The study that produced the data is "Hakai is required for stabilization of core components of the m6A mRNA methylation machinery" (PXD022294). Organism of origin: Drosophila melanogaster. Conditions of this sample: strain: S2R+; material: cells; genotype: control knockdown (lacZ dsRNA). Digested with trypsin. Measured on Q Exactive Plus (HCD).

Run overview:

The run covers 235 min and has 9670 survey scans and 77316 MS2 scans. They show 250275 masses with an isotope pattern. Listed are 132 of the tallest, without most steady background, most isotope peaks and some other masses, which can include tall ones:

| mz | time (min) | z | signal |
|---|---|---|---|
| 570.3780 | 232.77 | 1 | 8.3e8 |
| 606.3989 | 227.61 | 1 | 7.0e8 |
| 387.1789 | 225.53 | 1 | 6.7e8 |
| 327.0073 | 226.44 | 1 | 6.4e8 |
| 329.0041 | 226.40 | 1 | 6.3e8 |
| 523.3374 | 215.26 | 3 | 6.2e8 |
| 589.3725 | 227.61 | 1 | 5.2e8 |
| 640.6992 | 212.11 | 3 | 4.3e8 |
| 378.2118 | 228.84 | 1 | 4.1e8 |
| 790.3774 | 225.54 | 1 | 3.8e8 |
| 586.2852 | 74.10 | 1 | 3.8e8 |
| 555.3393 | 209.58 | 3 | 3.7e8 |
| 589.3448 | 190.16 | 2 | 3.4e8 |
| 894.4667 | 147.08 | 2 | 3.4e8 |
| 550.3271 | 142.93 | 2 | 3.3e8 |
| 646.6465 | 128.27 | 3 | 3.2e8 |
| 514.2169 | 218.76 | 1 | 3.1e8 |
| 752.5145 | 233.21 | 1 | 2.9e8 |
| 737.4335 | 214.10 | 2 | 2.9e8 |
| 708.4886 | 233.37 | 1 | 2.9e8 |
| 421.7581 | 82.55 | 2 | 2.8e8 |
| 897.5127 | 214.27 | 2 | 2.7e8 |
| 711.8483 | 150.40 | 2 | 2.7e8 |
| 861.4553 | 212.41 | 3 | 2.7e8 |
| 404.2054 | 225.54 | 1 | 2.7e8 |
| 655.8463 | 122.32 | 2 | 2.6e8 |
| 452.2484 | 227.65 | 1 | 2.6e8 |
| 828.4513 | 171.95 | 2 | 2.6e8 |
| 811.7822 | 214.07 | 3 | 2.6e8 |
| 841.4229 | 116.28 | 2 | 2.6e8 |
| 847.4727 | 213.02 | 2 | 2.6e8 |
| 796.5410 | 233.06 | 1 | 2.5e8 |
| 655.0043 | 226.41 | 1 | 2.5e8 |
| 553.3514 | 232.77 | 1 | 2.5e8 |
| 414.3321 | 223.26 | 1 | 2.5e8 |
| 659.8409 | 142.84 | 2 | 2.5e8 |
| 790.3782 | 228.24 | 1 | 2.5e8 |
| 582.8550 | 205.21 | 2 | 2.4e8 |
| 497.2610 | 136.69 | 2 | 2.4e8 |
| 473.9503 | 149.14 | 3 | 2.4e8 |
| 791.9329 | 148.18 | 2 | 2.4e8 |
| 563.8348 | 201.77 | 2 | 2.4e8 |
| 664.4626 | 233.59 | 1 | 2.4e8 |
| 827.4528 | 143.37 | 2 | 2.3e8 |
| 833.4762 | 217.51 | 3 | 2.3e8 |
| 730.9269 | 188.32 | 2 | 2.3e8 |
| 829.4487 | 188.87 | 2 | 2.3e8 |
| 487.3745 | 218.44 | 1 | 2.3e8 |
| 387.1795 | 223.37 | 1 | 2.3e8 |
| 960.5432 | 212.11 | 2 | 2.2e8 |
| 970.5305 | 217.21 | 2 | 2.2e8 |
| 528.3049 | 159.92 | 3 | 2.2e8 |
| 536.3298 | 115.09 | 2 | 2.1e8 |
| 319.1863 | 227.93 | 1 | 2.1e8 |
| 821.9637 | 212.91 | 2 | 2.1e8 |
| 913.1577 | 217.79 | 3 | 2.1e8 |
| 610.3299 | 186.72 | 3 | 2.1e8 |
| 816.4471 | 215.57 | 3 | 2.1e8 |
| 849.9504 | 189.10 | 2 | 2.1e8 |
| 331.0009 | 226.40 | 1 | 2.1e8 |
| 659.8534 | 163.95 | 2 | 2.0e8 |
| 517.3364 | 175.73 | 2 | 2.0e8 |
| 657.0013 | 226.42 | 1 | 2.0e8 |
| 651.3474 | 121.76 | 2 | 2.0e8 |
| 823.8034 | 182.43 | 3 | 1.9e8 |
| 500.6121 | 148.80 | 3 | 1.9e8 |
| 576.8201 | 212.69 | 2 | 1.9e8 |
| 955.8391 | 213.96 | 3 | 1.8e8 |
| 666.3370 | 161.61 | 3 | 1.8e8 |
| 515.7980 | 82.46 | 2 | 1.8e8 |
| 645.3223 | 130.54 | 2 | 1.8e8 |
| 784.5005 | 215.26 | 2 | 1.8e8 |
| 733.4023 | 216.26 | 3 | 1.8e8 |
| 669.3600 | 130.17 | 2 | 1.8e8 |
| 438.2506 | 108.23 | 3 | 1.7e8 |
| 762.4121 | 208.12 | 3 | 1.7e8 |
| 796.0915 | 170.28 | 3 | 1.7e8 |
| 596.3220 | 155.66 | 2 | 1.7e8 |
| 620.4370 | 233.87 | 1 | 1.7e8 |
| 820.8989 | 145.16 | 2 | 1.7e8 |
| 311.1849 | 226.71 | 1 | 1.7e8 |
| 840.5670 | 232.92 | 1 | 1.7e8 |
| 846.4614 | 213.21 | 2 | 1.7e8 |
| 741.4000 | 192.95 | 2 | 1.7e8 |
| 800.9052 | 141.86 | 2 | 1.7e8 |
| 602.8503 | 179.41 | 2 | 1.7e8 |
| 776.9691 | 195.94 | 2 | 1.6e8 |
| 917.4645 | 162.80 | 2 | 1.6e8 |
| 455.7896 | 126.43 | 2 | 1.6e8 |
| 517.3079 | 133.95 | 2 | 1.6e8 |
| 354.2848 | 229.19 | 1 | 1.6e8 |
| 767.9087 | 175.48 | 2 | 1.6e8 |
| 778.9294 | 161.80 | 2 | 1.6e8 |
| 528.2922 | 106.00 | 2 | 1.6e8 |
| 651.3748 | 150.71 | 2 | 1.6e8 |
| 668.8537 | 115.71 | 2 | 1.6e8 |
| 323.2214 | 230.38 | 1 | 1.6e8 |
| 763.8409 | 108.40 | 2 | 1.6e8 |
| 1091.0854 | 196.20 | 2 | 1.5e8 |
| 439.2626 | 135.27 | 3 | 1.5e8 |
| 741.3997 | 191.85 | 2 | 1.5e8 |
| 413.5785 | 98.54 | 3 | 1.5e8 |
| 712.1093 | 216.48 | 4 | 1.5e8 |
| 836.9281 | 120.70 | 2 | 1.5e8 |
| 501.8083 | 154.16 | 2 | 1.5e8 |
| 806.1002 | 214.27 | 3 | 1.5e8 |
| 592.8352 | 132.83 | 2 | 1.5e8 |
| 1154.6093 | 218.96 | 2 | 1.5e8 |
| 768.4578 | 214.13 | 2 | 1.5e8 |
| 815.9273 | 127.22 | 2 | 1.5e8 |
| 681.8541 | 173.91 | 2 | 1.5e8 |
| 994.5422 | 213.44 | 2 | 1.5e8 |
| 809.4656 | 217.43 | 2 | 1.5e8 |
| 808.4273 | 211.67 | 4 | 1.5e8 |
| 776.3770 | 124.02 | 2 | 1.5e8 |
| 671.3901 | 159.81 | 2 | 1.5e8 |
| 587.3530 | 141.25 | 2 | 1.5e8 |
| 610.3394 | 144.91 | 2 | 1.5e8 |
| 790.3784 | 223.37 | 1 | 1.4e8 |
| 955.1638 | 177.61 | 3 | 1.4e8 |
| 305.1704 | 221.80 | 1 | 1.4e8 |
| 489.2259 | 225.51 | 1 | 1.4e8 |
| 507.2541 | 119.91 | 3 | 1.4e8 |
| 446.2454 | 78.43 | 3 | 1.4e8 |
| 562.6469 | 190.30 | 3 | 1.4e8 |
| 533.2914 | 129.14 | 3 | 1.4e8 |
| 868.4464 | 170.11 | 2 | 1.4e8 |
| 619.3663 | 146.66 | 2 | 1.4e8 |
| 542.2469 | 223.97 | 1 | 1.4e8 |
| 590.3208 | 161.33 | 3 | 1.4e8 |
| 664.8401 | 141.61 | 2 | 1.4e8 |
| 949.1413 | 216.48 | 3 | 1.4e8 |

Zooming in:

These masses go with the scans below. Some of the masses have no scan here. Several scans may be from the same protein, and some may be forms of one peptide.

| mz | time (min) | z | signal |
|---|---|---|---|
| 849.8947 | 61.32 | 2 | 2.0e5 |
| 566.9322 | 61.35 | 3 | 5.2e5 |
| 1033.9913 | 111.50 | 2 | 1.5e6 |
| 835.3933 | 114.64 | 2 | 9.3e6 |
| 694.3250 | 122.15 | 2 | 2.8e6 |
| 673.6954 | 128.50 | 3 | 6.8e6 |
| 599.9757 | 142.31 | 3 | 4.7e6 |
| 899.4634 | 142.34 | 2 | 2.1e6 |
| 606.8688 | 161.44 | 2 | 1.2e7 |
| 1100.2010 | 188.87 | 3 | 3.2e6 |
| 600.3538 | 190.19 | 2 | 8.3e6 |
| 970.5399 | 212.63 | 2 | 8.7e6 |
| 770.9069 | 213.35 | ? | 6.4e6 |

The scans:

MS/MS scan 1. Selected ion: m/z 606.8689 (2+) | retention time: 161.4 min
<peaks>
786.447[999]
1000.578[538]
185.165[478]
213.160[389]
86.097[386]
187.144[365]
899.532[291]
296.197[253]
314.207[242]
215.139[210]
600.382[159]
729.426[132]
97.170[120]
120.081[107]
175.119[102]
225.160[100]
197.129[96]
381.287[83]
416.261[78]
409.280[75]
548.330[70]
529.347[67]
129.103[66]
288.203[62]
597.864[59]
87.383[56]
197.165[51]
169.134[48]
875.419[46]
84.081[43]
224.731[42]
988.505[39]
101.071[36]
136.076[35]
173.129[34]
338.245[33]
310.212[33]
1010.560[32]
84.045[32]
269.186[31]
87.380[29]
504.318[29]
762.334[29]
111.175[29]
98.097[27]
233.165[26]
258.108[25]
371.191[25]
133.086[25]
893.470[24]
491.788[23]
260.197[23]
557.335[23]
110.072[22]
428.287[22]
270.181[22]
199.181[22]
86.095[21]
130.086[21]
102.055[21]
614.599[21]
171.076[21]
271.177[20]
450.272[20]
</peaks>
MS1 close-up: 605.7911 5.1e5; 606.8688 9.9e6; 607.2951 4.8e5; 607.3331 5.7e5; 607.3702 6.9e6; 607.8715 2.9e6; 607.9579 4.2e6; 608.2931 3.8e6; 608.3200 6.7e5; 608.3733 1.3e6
Proposed sequence: VLTIGEAIQLR
Chance of being right: 0.99
Source protein: Short stop, isoform H (shot, A1Z9J3)
Fragment assignments:
84.045  imm E-H2O
86.097  imm L/I
101.071  imm Q
102.055  imm E
175.119  y1
185.165  a2
187.144  int. LT-CO
197.129  int. LT-H2O
213.160  b2
215.139  int. LT
258.108  int. GEA
271.177  y2-NH3
288.203  y2
296.197  b3-H2O
314.207  b3
371.191  int. IGEA
409.280  b4-H2O
416.261  y3
450.272  y8^2+
491.788  y9-H2O^2+
529.347  y4
548.330  y10-H2O^2+
557.335  y10^2+
597.864  prec-H2O^2+
600.382  y5
729.426  y6
786.447  y7
899.532  y8
1000.578  y9

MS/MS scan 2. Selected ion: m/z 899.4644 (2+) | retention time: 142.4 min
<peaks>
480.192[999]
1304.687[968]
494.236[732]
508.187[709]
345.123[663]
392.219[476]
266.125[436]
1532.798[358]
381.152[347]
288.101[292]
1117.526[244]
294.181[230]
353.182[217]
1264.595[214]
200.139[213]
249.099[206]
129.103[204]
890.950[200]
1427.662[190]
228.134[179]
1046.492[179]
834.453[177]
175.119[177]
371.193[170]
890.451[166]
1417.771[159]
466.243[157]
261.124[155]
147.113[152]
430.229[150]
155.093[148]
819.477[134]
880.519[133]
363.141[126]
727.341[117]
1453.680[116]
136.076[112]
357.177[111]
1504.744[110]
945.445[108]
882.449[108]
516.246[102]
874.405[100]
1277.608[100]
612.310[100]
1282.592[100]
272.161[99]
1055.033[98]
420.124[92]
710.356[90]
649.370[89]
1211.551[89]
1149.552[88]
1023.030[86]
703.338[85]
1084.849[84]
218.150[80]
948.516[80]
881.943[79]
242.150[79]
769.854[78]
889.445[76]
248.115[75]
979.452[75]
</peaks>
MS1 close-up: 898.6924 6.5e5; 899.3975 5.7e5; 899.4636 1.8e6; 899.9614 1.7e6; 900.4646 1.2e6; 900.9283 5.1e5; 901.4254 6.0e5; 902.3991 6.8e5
Proposed sequence: HQDLPSTAEGLQQVFK
Chance of being right: 0.99
Source protein: Short stop, isoform H (shot, A1Z9J3)
Fragment assignments:
129.103  y1-H2O
147.113  y1
248.115  b2-H2O
249.099  b2-NH3
266.125  b2
294.181  y2
357.177  int. QDL
363.141  b3-H2O
371.193  int. AEGL
381.152  b3
466.243  a4
494.236  b4
649.370  y5
703.338  b13^2+
819.477  y7
890.451  prec-H2O^2+
890.950  prec-NH3^2+
948.516  y8
979.452  b9
1149.552  b11
1277.608  b12
1304.687  y12
1417.771  y13
1504.744  b14
1532.798  y14

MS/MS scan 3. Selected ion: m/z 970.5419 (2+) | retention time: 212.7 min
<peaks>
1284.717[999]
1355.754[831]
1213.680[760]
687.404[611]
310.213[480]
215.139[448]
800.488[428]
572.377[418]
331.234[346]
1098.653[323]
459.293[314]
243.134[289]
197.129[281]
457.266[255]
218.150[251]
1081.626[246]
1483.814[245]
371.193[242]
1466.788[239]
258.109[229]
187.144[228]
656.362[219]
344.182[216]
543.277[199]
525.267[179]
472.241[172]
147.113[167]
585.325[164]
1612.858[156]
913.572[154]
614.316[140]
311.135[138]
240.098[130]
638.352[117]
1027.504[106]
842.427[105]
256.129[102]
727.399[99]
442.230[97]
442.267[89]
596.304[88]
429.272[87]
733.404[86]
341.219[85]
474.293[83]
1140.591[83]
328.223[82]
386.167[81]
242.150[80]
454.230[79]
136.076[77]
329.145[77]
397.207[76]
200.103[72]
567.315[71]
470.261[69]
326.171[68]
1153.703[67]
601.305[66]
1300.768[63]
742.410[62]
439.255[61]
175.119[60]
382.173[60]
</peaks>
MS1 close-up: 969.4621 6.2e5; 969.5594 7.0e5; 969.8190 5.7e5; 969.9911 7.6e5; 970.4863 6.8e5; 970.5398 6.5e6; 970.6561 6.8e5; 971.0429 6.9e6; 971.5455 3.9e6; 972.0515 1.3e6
Proposed sequence: ITLEQAADQGLIDLQLAK
Chance of being right: 0.99
Source protein: Short stop, isoform H (shot, A1Z9J3)
Fragment assignments:
147.113  y1
187.144  a2
197.129  b2-H2O
200.103  int. QA
215.139  b2
218.150  y2
240.098  int. EQ-H2O
242.150  int. LQ
243.134  int. LE
258.109  int. EQ
310.213  b3-H2O
311.135  int. EQA-H2O
326.171  int. TLE-H2O
328.223  b3
329.145  int. EQA
331.234  y3
344.182  int. TLE
371.193  int. LEQ
386.167  int. QAAD
429.272  a4
439.255  b4-H2O
442.230  int. LEQA
442.267  y4-NH3
457.266  b4
459.293  y4
470.261  int. IDLQ
472.241  int. TLEQ
567.315  b5-H2O
572.377  y5
585.325  b5
638.352  b6-H2O
656.362  b6
687.404  y6
727.399  b7
733.404  y14-H2O^2+
742.410  y14^2+
800.488  y7
842.427  b8
913.572  y8
1027.504  b10
1081.626  y10-NH3
1098.653  y10
1140.591  b11
1213.680  y11
1284.717  y12
1355.754  y13
1466.788  y14-NH3
1483.814  y14
1612.858  y15

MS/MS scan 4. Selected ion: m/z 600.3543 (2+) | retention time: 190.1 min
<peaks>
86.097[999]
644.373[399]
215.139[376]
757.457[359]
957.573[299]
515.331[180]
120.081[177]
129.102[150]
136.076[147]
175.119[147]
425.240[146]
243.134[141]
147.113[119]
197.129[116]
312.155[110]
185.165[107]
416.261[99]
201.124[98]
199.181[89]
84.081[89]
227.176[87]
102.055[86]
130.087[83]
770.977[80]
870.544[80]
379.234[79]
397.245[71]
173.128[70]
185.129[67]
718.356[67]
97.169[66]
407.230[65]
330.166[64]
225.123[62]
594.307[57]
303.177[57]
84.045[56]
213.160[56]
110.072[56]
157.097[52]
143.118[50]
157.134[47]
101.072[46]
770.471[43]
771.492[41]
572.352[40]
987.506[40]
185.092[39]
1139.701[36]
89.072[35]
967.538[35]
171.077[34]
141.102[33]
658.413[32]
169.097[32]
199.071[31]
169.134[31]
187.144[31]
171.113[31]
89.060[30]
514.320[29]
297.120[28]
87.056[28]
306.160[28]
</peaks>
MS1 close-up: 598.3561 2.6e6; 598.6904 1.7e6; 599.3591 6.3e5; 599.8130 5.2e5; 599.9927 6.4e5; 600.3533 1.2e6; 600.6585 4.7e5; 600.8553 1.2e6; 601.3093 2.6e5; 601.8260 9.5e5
Proposed sequence: ELSLLEVIQR
Chance of being right: 0.99
Source protein: Short stop, isoform H (shot, A1Z9J3)
Fragment assignments:
84.045  imm E-H2O
86.097  imm L/I
101.072  imm Q
102.055  a1
173.128  int. LS-CO
175.119  y1
185.165  int. VI-CO
199.181  int. LL-CO
201.124  int. LS
213.160  int. VI
215.139  a2
225.123  b2-H2O
227.176  int. LL
243.134  b2
303.177  y2
312.155  b3-H2O
330.166  b3
379.234  y6^2+
416.261  y3
425.240  b4-H2O
515.331  y4
644.373  y5
757.457  y6
870.544  y7
957.573  y8

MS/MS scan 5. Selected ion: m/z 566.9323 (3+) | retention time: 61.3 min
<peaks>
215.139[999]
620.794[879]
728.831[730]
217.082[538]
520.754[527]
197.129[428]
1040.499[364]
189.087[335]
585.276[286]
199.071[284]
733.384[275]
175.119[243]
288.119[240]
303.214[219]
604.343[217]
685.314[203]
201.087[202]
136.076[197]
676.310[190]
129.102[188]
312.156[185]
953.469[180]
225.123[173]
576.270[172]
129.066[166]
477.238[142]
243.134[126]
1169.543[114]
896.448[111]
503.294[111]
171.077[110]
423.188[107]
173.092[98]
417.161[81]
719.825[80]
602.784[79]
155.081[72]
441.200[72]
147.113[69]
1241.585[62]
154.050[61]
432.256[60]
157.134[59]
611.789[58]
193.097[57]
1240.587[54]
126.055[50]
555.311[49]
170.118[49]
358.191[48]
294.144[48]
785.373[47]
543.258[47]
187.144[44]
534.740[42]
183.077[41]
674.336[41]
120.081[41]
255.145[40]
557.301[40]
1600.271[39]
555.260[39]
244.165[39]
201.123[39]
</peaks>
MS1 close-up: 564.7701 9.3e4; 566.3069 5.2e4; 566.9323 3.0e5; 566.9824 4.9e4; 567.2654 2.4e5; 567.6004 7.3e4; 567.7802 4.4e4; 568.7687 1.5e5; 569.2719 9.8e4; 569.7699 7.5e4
Proposed sequence: EISEAESGYETAEKR
Chance of being right: 0.99
Source protein: Short stop, isoform H (shot, A1Z9J3)
Fragment assignments:
136.076  imm Y
155.081  int. TA-H2O
173.092  int. TA
175.119  y1
183.077  int. EA-H2O
189.087  int. SE-CO
199.071  int. SE-H2O
201.087  int. EA
201.123  int. IS
215.139  a2
217.082  int. SE
225.123  b2-H2O
243.134  b2
288.119  int. SEA
303.214  y2
312.156  b3-H2O
358.191  y6-H2O^2+
417.161  int. SEAE
432.256  y3
441.200  b4-H2O
477.238  y8^2+
503.294  y4
520.754  y9^2+
576.270  y10-H2O^2+
585.276  y10^2+
604.343  y5
611.789  y11-H2O^2+
620.794  y11^2+
676.310  y12-H2O^2+
685.314  y12^2+
719.825  y13-H2O^2+
728.831  y13^2+
733.384  y6
785.373  y14^2+
896.448  y7
953.469  y8
1040.499  y9
1169.543  y10
1240.587  y11
1241.585  y11 M+1

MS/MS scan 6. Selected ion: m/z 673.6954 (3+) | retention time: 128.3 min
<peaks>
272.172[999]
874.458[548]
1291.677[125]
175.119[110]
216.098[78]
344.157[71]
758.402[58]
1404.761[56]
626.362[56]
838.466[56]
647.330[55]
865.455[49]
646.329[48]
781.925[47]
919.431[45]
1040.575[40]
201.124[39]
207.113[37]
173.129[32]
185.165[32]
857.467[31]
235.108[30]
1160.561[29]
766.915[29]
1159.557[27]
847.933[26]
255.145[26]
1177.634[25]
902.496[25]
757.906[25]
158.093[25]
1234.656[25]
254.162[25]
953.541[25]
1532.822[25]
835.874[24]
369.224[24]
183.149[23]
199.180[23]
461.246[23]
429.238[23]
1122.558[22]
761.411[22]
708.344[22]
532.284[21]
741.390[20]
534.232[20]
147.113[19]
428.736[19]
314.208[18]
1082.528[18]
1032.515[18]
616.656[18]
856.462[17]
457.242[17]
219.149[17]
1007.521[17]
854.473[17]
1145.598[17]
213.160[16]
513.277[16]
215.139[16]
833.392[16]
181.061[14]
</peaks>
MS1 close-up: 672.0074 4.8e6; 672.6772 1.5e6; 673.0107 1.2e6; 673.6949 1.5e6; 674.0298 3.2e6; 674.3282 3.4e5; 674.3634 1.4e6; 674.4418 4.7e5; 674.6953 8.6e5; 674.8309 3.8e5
Proposed sequence: SQQLGGHSVLDIAGIRDPR
Chance of being right: 0.90
Source protein: Short stop, isoform H (shot, A1Z9J3)
Fragment assignments:
158.093  y1-NH3
175.119  y1
185.165  int. VL-CO
213.160  int. VL
216.098  b2
254.162  y2-H2O
255.145  y2-NH3
272.172  y2
344.157  b3
457.242  b4
708.344  b7
781.925  y15^2+
838.466  y16^2+
865.455  b17-H2O^2+
874.458  b17^2+
902.496  y17^2+
1007.521  b10
1122.558  b11

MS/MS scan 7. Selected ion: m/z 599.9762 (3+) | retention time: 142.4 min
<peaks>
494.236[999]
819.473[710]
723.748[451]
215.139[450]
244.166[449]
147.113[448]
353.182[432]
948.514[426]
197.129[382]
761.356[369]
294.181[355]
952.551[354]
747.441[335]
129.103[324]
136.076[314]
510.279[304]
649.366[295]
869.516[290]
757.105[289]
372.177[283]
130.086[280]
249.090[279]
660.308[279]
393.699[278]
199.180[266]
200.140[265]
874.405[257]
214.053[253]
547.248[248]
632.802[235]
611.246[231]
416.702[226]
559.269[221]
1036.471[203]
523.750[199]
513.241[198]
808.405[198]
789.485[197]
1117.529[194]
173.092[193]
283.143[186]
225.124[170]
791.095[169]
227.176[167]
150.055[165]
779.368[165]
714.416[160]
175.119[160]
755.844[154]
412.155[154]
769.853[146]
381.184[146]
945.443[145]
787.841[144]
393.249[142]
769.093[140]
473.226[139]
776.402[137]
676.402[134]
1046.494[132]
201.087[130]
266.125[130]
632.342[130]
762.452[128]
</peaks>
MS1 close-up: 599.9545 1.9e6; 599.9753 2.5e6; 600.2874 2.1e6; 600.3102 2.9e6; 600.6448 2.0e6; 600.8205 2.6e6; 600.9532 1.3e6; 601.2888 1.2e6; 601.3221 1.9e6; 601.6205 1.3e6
Same neutral mass as scan 2, at another charge and at about the same time. Recurring here: scan 2's b2, b4, y1, y2, y5, y7 and y8.
Proposed sequence: HQDLPSTAEGLQQVFK
Chance of being right: 0.99
Source protein: Short stop, isoform H (shot, A1Z9J3)
Fragment assignments:
129.103  y1-H2O
130.086  y1-NH3
147.113  y1
197.129  y3^2+
266.125  b2
294.181  y2
381.184  b7-H2O^2+
393.249  y3
416.702  b8-H2O^2+
494.236  b4
510.279  y9^2+
632.342  y5-NH3
649.366  y5
660.308  b6-H2O
761.356  b7-H2O
762.452  y6
779.368  b7
819.473  y7
948.514  y8
1036.471  b10
Further peaks fit a co-eluting peptide: TM(ox)YLLGYVPK (2+, m/z 600.82): y2 244.166, b2 249.090, b3 412.155, y6 676.402, y7 789.485, y8 952.551

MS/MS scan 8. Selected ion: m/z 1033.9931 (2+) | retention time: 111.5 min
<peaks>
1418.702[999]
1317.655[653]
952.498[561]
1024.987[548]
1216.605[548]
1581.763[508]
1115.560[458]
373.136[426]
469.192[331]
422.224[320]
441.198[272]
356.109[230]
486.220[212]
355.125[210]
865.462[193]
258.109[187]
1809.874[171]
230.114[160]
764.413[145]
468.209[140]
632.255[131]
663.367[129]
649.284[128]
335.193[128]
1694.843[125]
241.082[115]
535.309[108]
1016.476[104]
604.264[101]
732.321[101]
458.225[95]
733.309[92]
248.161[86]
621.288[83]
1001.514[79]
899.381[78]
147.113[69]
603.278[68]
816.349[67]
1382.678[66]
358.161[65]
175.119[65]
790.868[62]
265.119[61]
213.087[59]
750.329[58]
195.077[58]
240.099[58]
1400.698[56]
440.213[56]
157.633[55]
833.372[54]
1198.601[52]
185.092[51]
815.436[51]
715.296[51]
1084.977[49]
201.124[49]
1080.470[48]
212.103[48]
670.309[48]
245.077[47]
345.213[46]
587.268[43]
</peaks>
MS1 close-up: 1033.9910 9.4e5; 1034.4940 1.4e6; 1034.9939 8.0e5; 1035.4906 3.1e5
Proposed sequence: QEDLYTTTYSTTQISSTK
Chance of being right: 0.99
Source protein: Short stop, isoform H (shot, A1Z9J3)
Fragment assignments:
147.113  y1
201.124  int. IS
230.114  a2
240.099  b2-H2O
241.082  b2-NH3
245.077  int. ED
248.161  y2
258.109  b2
265.119  int. YT
335.193  y3
355.125  b3-H2O
356.109  b3-NH3
358.161  int. EDL
373.136  b3
422.224  y4
458.225  a4
468.209  b4-H2O
469.192  b4-NH3
486.220  b4
535.309  y5
621.288  a5
632.255  b5-NH3
649.284  b5
663.367  y6
732.321  b6-H2O
733.309  b6-NH3
750.329  b6
764.413  y7
833.372  b7-H2O
865.462  y8
952.498  y9
1024.987  prec-H2O^2+
1115.560  y10
1198.601  y11-H2O
1216.605  y11
1317.655  y12
1400.698  y13-H2O
1418.702  y13
1581.763  y14
1694.843  y15
1809.874  y16

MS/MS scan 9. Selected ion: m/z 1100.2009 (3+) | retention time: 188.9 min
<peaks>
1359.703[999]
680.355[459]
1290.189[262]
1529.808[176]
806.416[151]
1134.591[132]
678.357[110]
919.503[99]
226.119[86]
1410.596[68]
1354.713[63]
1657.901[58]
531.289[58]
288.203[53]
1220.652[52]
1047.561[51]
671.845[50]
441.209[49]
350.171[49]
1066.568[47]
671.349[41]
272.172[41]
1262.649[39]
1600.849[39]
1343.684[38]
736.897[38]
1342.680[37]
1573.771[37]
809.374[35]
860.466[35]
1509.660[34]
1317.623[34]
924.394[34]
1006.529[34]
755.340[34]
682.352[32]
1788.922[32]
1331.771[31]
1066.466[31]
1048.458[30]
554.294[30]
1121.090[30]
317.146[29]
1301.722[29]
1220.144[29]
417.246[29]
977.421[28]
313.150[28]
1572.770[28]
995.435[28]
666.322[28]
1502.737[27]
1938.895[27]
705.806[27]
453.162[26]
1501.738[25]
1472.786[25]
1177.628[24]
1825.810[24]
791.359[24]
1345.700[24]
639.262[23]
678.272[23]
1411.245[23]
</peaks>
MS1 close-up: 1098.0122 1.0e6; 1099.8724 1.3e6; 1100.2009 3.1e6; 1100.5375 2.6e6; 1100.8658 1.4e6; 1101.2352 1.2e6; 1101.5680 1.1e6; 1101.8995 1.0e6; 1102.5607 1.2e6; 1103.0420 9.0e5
Proposed sequence: SVYSSDGLDAASQEVSTAGLPQSQIQFNEIR picked at isotope +1
Chance of being right: 0.99
Source protein: Short stop, isoform H (shot, A1Z9J3)
Fragment assignments:
226.119  int. PQ
288.203  y2
313.150  int. PQS
317.146  int. STAG
350.171  b3
417.246  y3
441.209  int. PQSQ
453.162  int. YSSD
531.289  y4
554.294  int. PQSQI
639.262  b6
671.349  y11-H2O^2+
671.845  y11-NH3^2+
678.272  b7-H2O
678.357  y5
680.355  y11^2+
682.352  int. PQSQIQ
736.897  y12^2+
791.359  b8-H2O
806.416  y6
809.374  b8
919.503  y7
924.394  b9
977.421  b10-H2O
995.435  b10
1047.561  y8
1048.458  b11-H2O
1066.466  b11
1134.591  y9
1262.649  y10
1342.680  y11-NH3
1343.684  y11-NH3 M+1
1359.703  y11
1410.596  b14
1472.786  y12
1509.660  b15
1529.808  y13
1600.849  y14
1788.922  y16
1825.810  b19
1938.895  b20

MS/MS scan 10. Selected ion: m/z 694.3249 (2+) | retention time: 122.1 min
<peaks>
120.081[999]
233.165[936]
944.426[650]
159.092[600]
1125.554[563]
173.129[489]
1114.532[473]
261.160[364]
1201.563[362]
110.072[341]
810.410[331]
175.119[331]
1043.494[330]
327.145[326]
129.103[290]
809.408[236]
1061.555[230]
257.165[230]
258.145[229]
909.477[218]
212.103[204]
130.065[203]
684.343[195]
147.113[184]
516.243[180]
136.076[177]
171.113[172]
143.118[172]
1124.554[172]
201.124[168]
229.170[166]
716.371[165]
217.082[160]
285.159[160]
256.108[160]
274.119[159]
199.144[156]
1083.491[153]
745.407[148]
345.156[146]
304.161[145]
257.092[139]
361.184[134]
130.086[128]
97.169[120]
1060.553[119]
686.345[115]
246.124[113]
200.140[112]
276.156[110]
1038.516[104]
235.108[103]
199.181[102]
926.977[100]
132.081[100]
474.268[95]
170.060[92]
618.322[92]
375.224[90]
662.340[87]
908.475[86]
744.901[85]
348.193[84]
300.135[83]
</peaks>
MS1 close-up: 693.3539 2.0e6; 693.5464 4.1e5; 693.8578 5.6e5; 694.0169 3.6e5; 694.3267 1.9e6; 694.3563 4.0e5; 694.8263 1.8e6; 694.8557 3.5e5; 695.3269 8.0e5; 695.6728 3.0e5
Proposed sequence: WSAVC(nem)NQLGER
Chance of being right: 0.99
Source protein: Short stop, isoform H (shot, A1Z9J3)
Fragment assignments:
159.092  imm W
175.119  y1
246.124  a2
256.108  b2-H2O
258.145  int. SAV
274.119  b2
304.161  y2
327.145  b3-H2O
345.156  b3
361.184  y3
474.268  y4
716.371  y6
944.426  y7
1043.494  y8
1114.532  y9
1201.563  y10
Further peaks fit a co-eluting peptide: IFSEVSM(ox)SLVEK (2+, m/z 692.85): y1 147.113, b2 261.160, y2 276.156, b3 348.193, y3 375.224, y7 809.408, y8 908.475, y10 1124.554

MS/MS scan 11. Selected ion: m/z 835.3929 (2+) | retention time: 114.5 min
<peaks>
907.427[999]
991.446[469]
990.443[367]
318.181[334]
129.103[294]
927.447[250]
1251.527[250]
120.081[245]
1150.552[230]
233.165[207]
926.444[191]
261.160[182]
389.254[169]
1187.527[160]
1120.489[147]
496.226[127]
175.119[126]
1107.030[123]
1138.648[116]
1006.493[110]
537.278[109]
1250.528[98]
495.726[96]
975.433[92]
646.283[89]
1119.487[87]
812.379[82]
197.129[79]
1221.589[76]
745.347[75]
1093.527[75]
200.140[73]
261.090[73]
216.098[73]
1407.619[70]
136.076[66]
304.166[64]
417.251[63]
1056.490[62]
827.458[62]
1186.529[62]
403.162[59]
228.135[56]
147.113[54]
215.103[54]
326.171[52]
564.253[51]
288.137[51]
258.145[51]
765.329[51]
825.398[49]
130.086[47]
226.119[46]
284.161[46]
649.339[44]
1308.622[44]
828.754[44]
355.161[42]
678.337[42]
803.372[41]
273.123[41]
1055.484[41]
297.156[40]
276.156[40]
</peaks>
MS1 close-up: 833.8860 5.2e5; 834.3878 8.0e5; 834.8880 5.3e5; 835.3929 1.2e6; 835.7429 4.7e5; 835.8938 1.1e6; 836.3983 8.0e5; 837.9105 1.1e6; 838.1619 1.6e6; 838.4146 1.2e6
Proposed sequence: VDFSAGSVPTGDGYAAR
Chance of being right: 0.99
Source protein: Short stop, isoform H (shot, A1Z9J3)
Fragment assignments:
120.081  imm F
136.076  imm Y
175.119  y1
215.103  b2
216.098  int. SAG
284.161  int. SVP
537.278  y5
646.283  b7-H2O
745.347  b8-H2O
907.427  y9
1006.493  y10
1093.527  y11
1150.552  y12
1221.589  y13
1308.622  y14

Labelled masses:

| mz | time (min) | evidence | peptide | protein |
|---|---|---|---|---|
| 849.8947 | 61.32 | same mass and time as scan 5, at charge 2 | EISEAESGYETAEKR | shot |
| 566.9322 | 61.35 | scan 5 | EISEAESGYETAEKR | shot |
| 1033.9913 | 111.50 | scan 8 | QEDLYTTTYSTTQISSTK | shot |
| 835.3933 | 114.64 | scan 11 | VDFSAGSVPTGDGYAAR | shot |
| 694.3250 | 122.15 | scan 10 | WSAVC(nem)NQLGER | shot |
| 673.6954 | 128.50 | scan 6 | SQQLGGHSVLDIAGIRDPR | shot |
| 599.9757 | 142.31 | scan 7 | HQDLPSTAEGLQQVFK | shot |
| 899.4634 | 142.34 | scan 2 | HQDLPSTAEGLQQVFK | shot |
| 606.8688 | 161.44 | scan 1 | VLTIGEAIQLR | shot |
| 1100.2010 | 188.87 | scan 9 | SVYSSDGLDAASQEVSTAGLPQSQIQFNEIR picked at isotope +1 | shot |
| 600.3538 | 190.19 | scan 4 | ELSLLEVIQR | shot |
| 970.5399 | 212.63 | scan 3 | ITLEQAADQGLIDLQLAK | shot |
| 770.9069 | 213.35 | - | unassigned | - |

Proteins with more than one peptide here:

- Scans 1, 2, 3, 4, 5, 6, 7, 8, 9, 10 and 11: 10 peptides of Short stop, isoform H (shot, A1Z9J3). These scans cover residues 1170-1185, 1238-1248, 1410-1444, 1452-1482, 1487-1505, 1509-1519, 1535-1552 and 1567-1591 of its 8805 residues.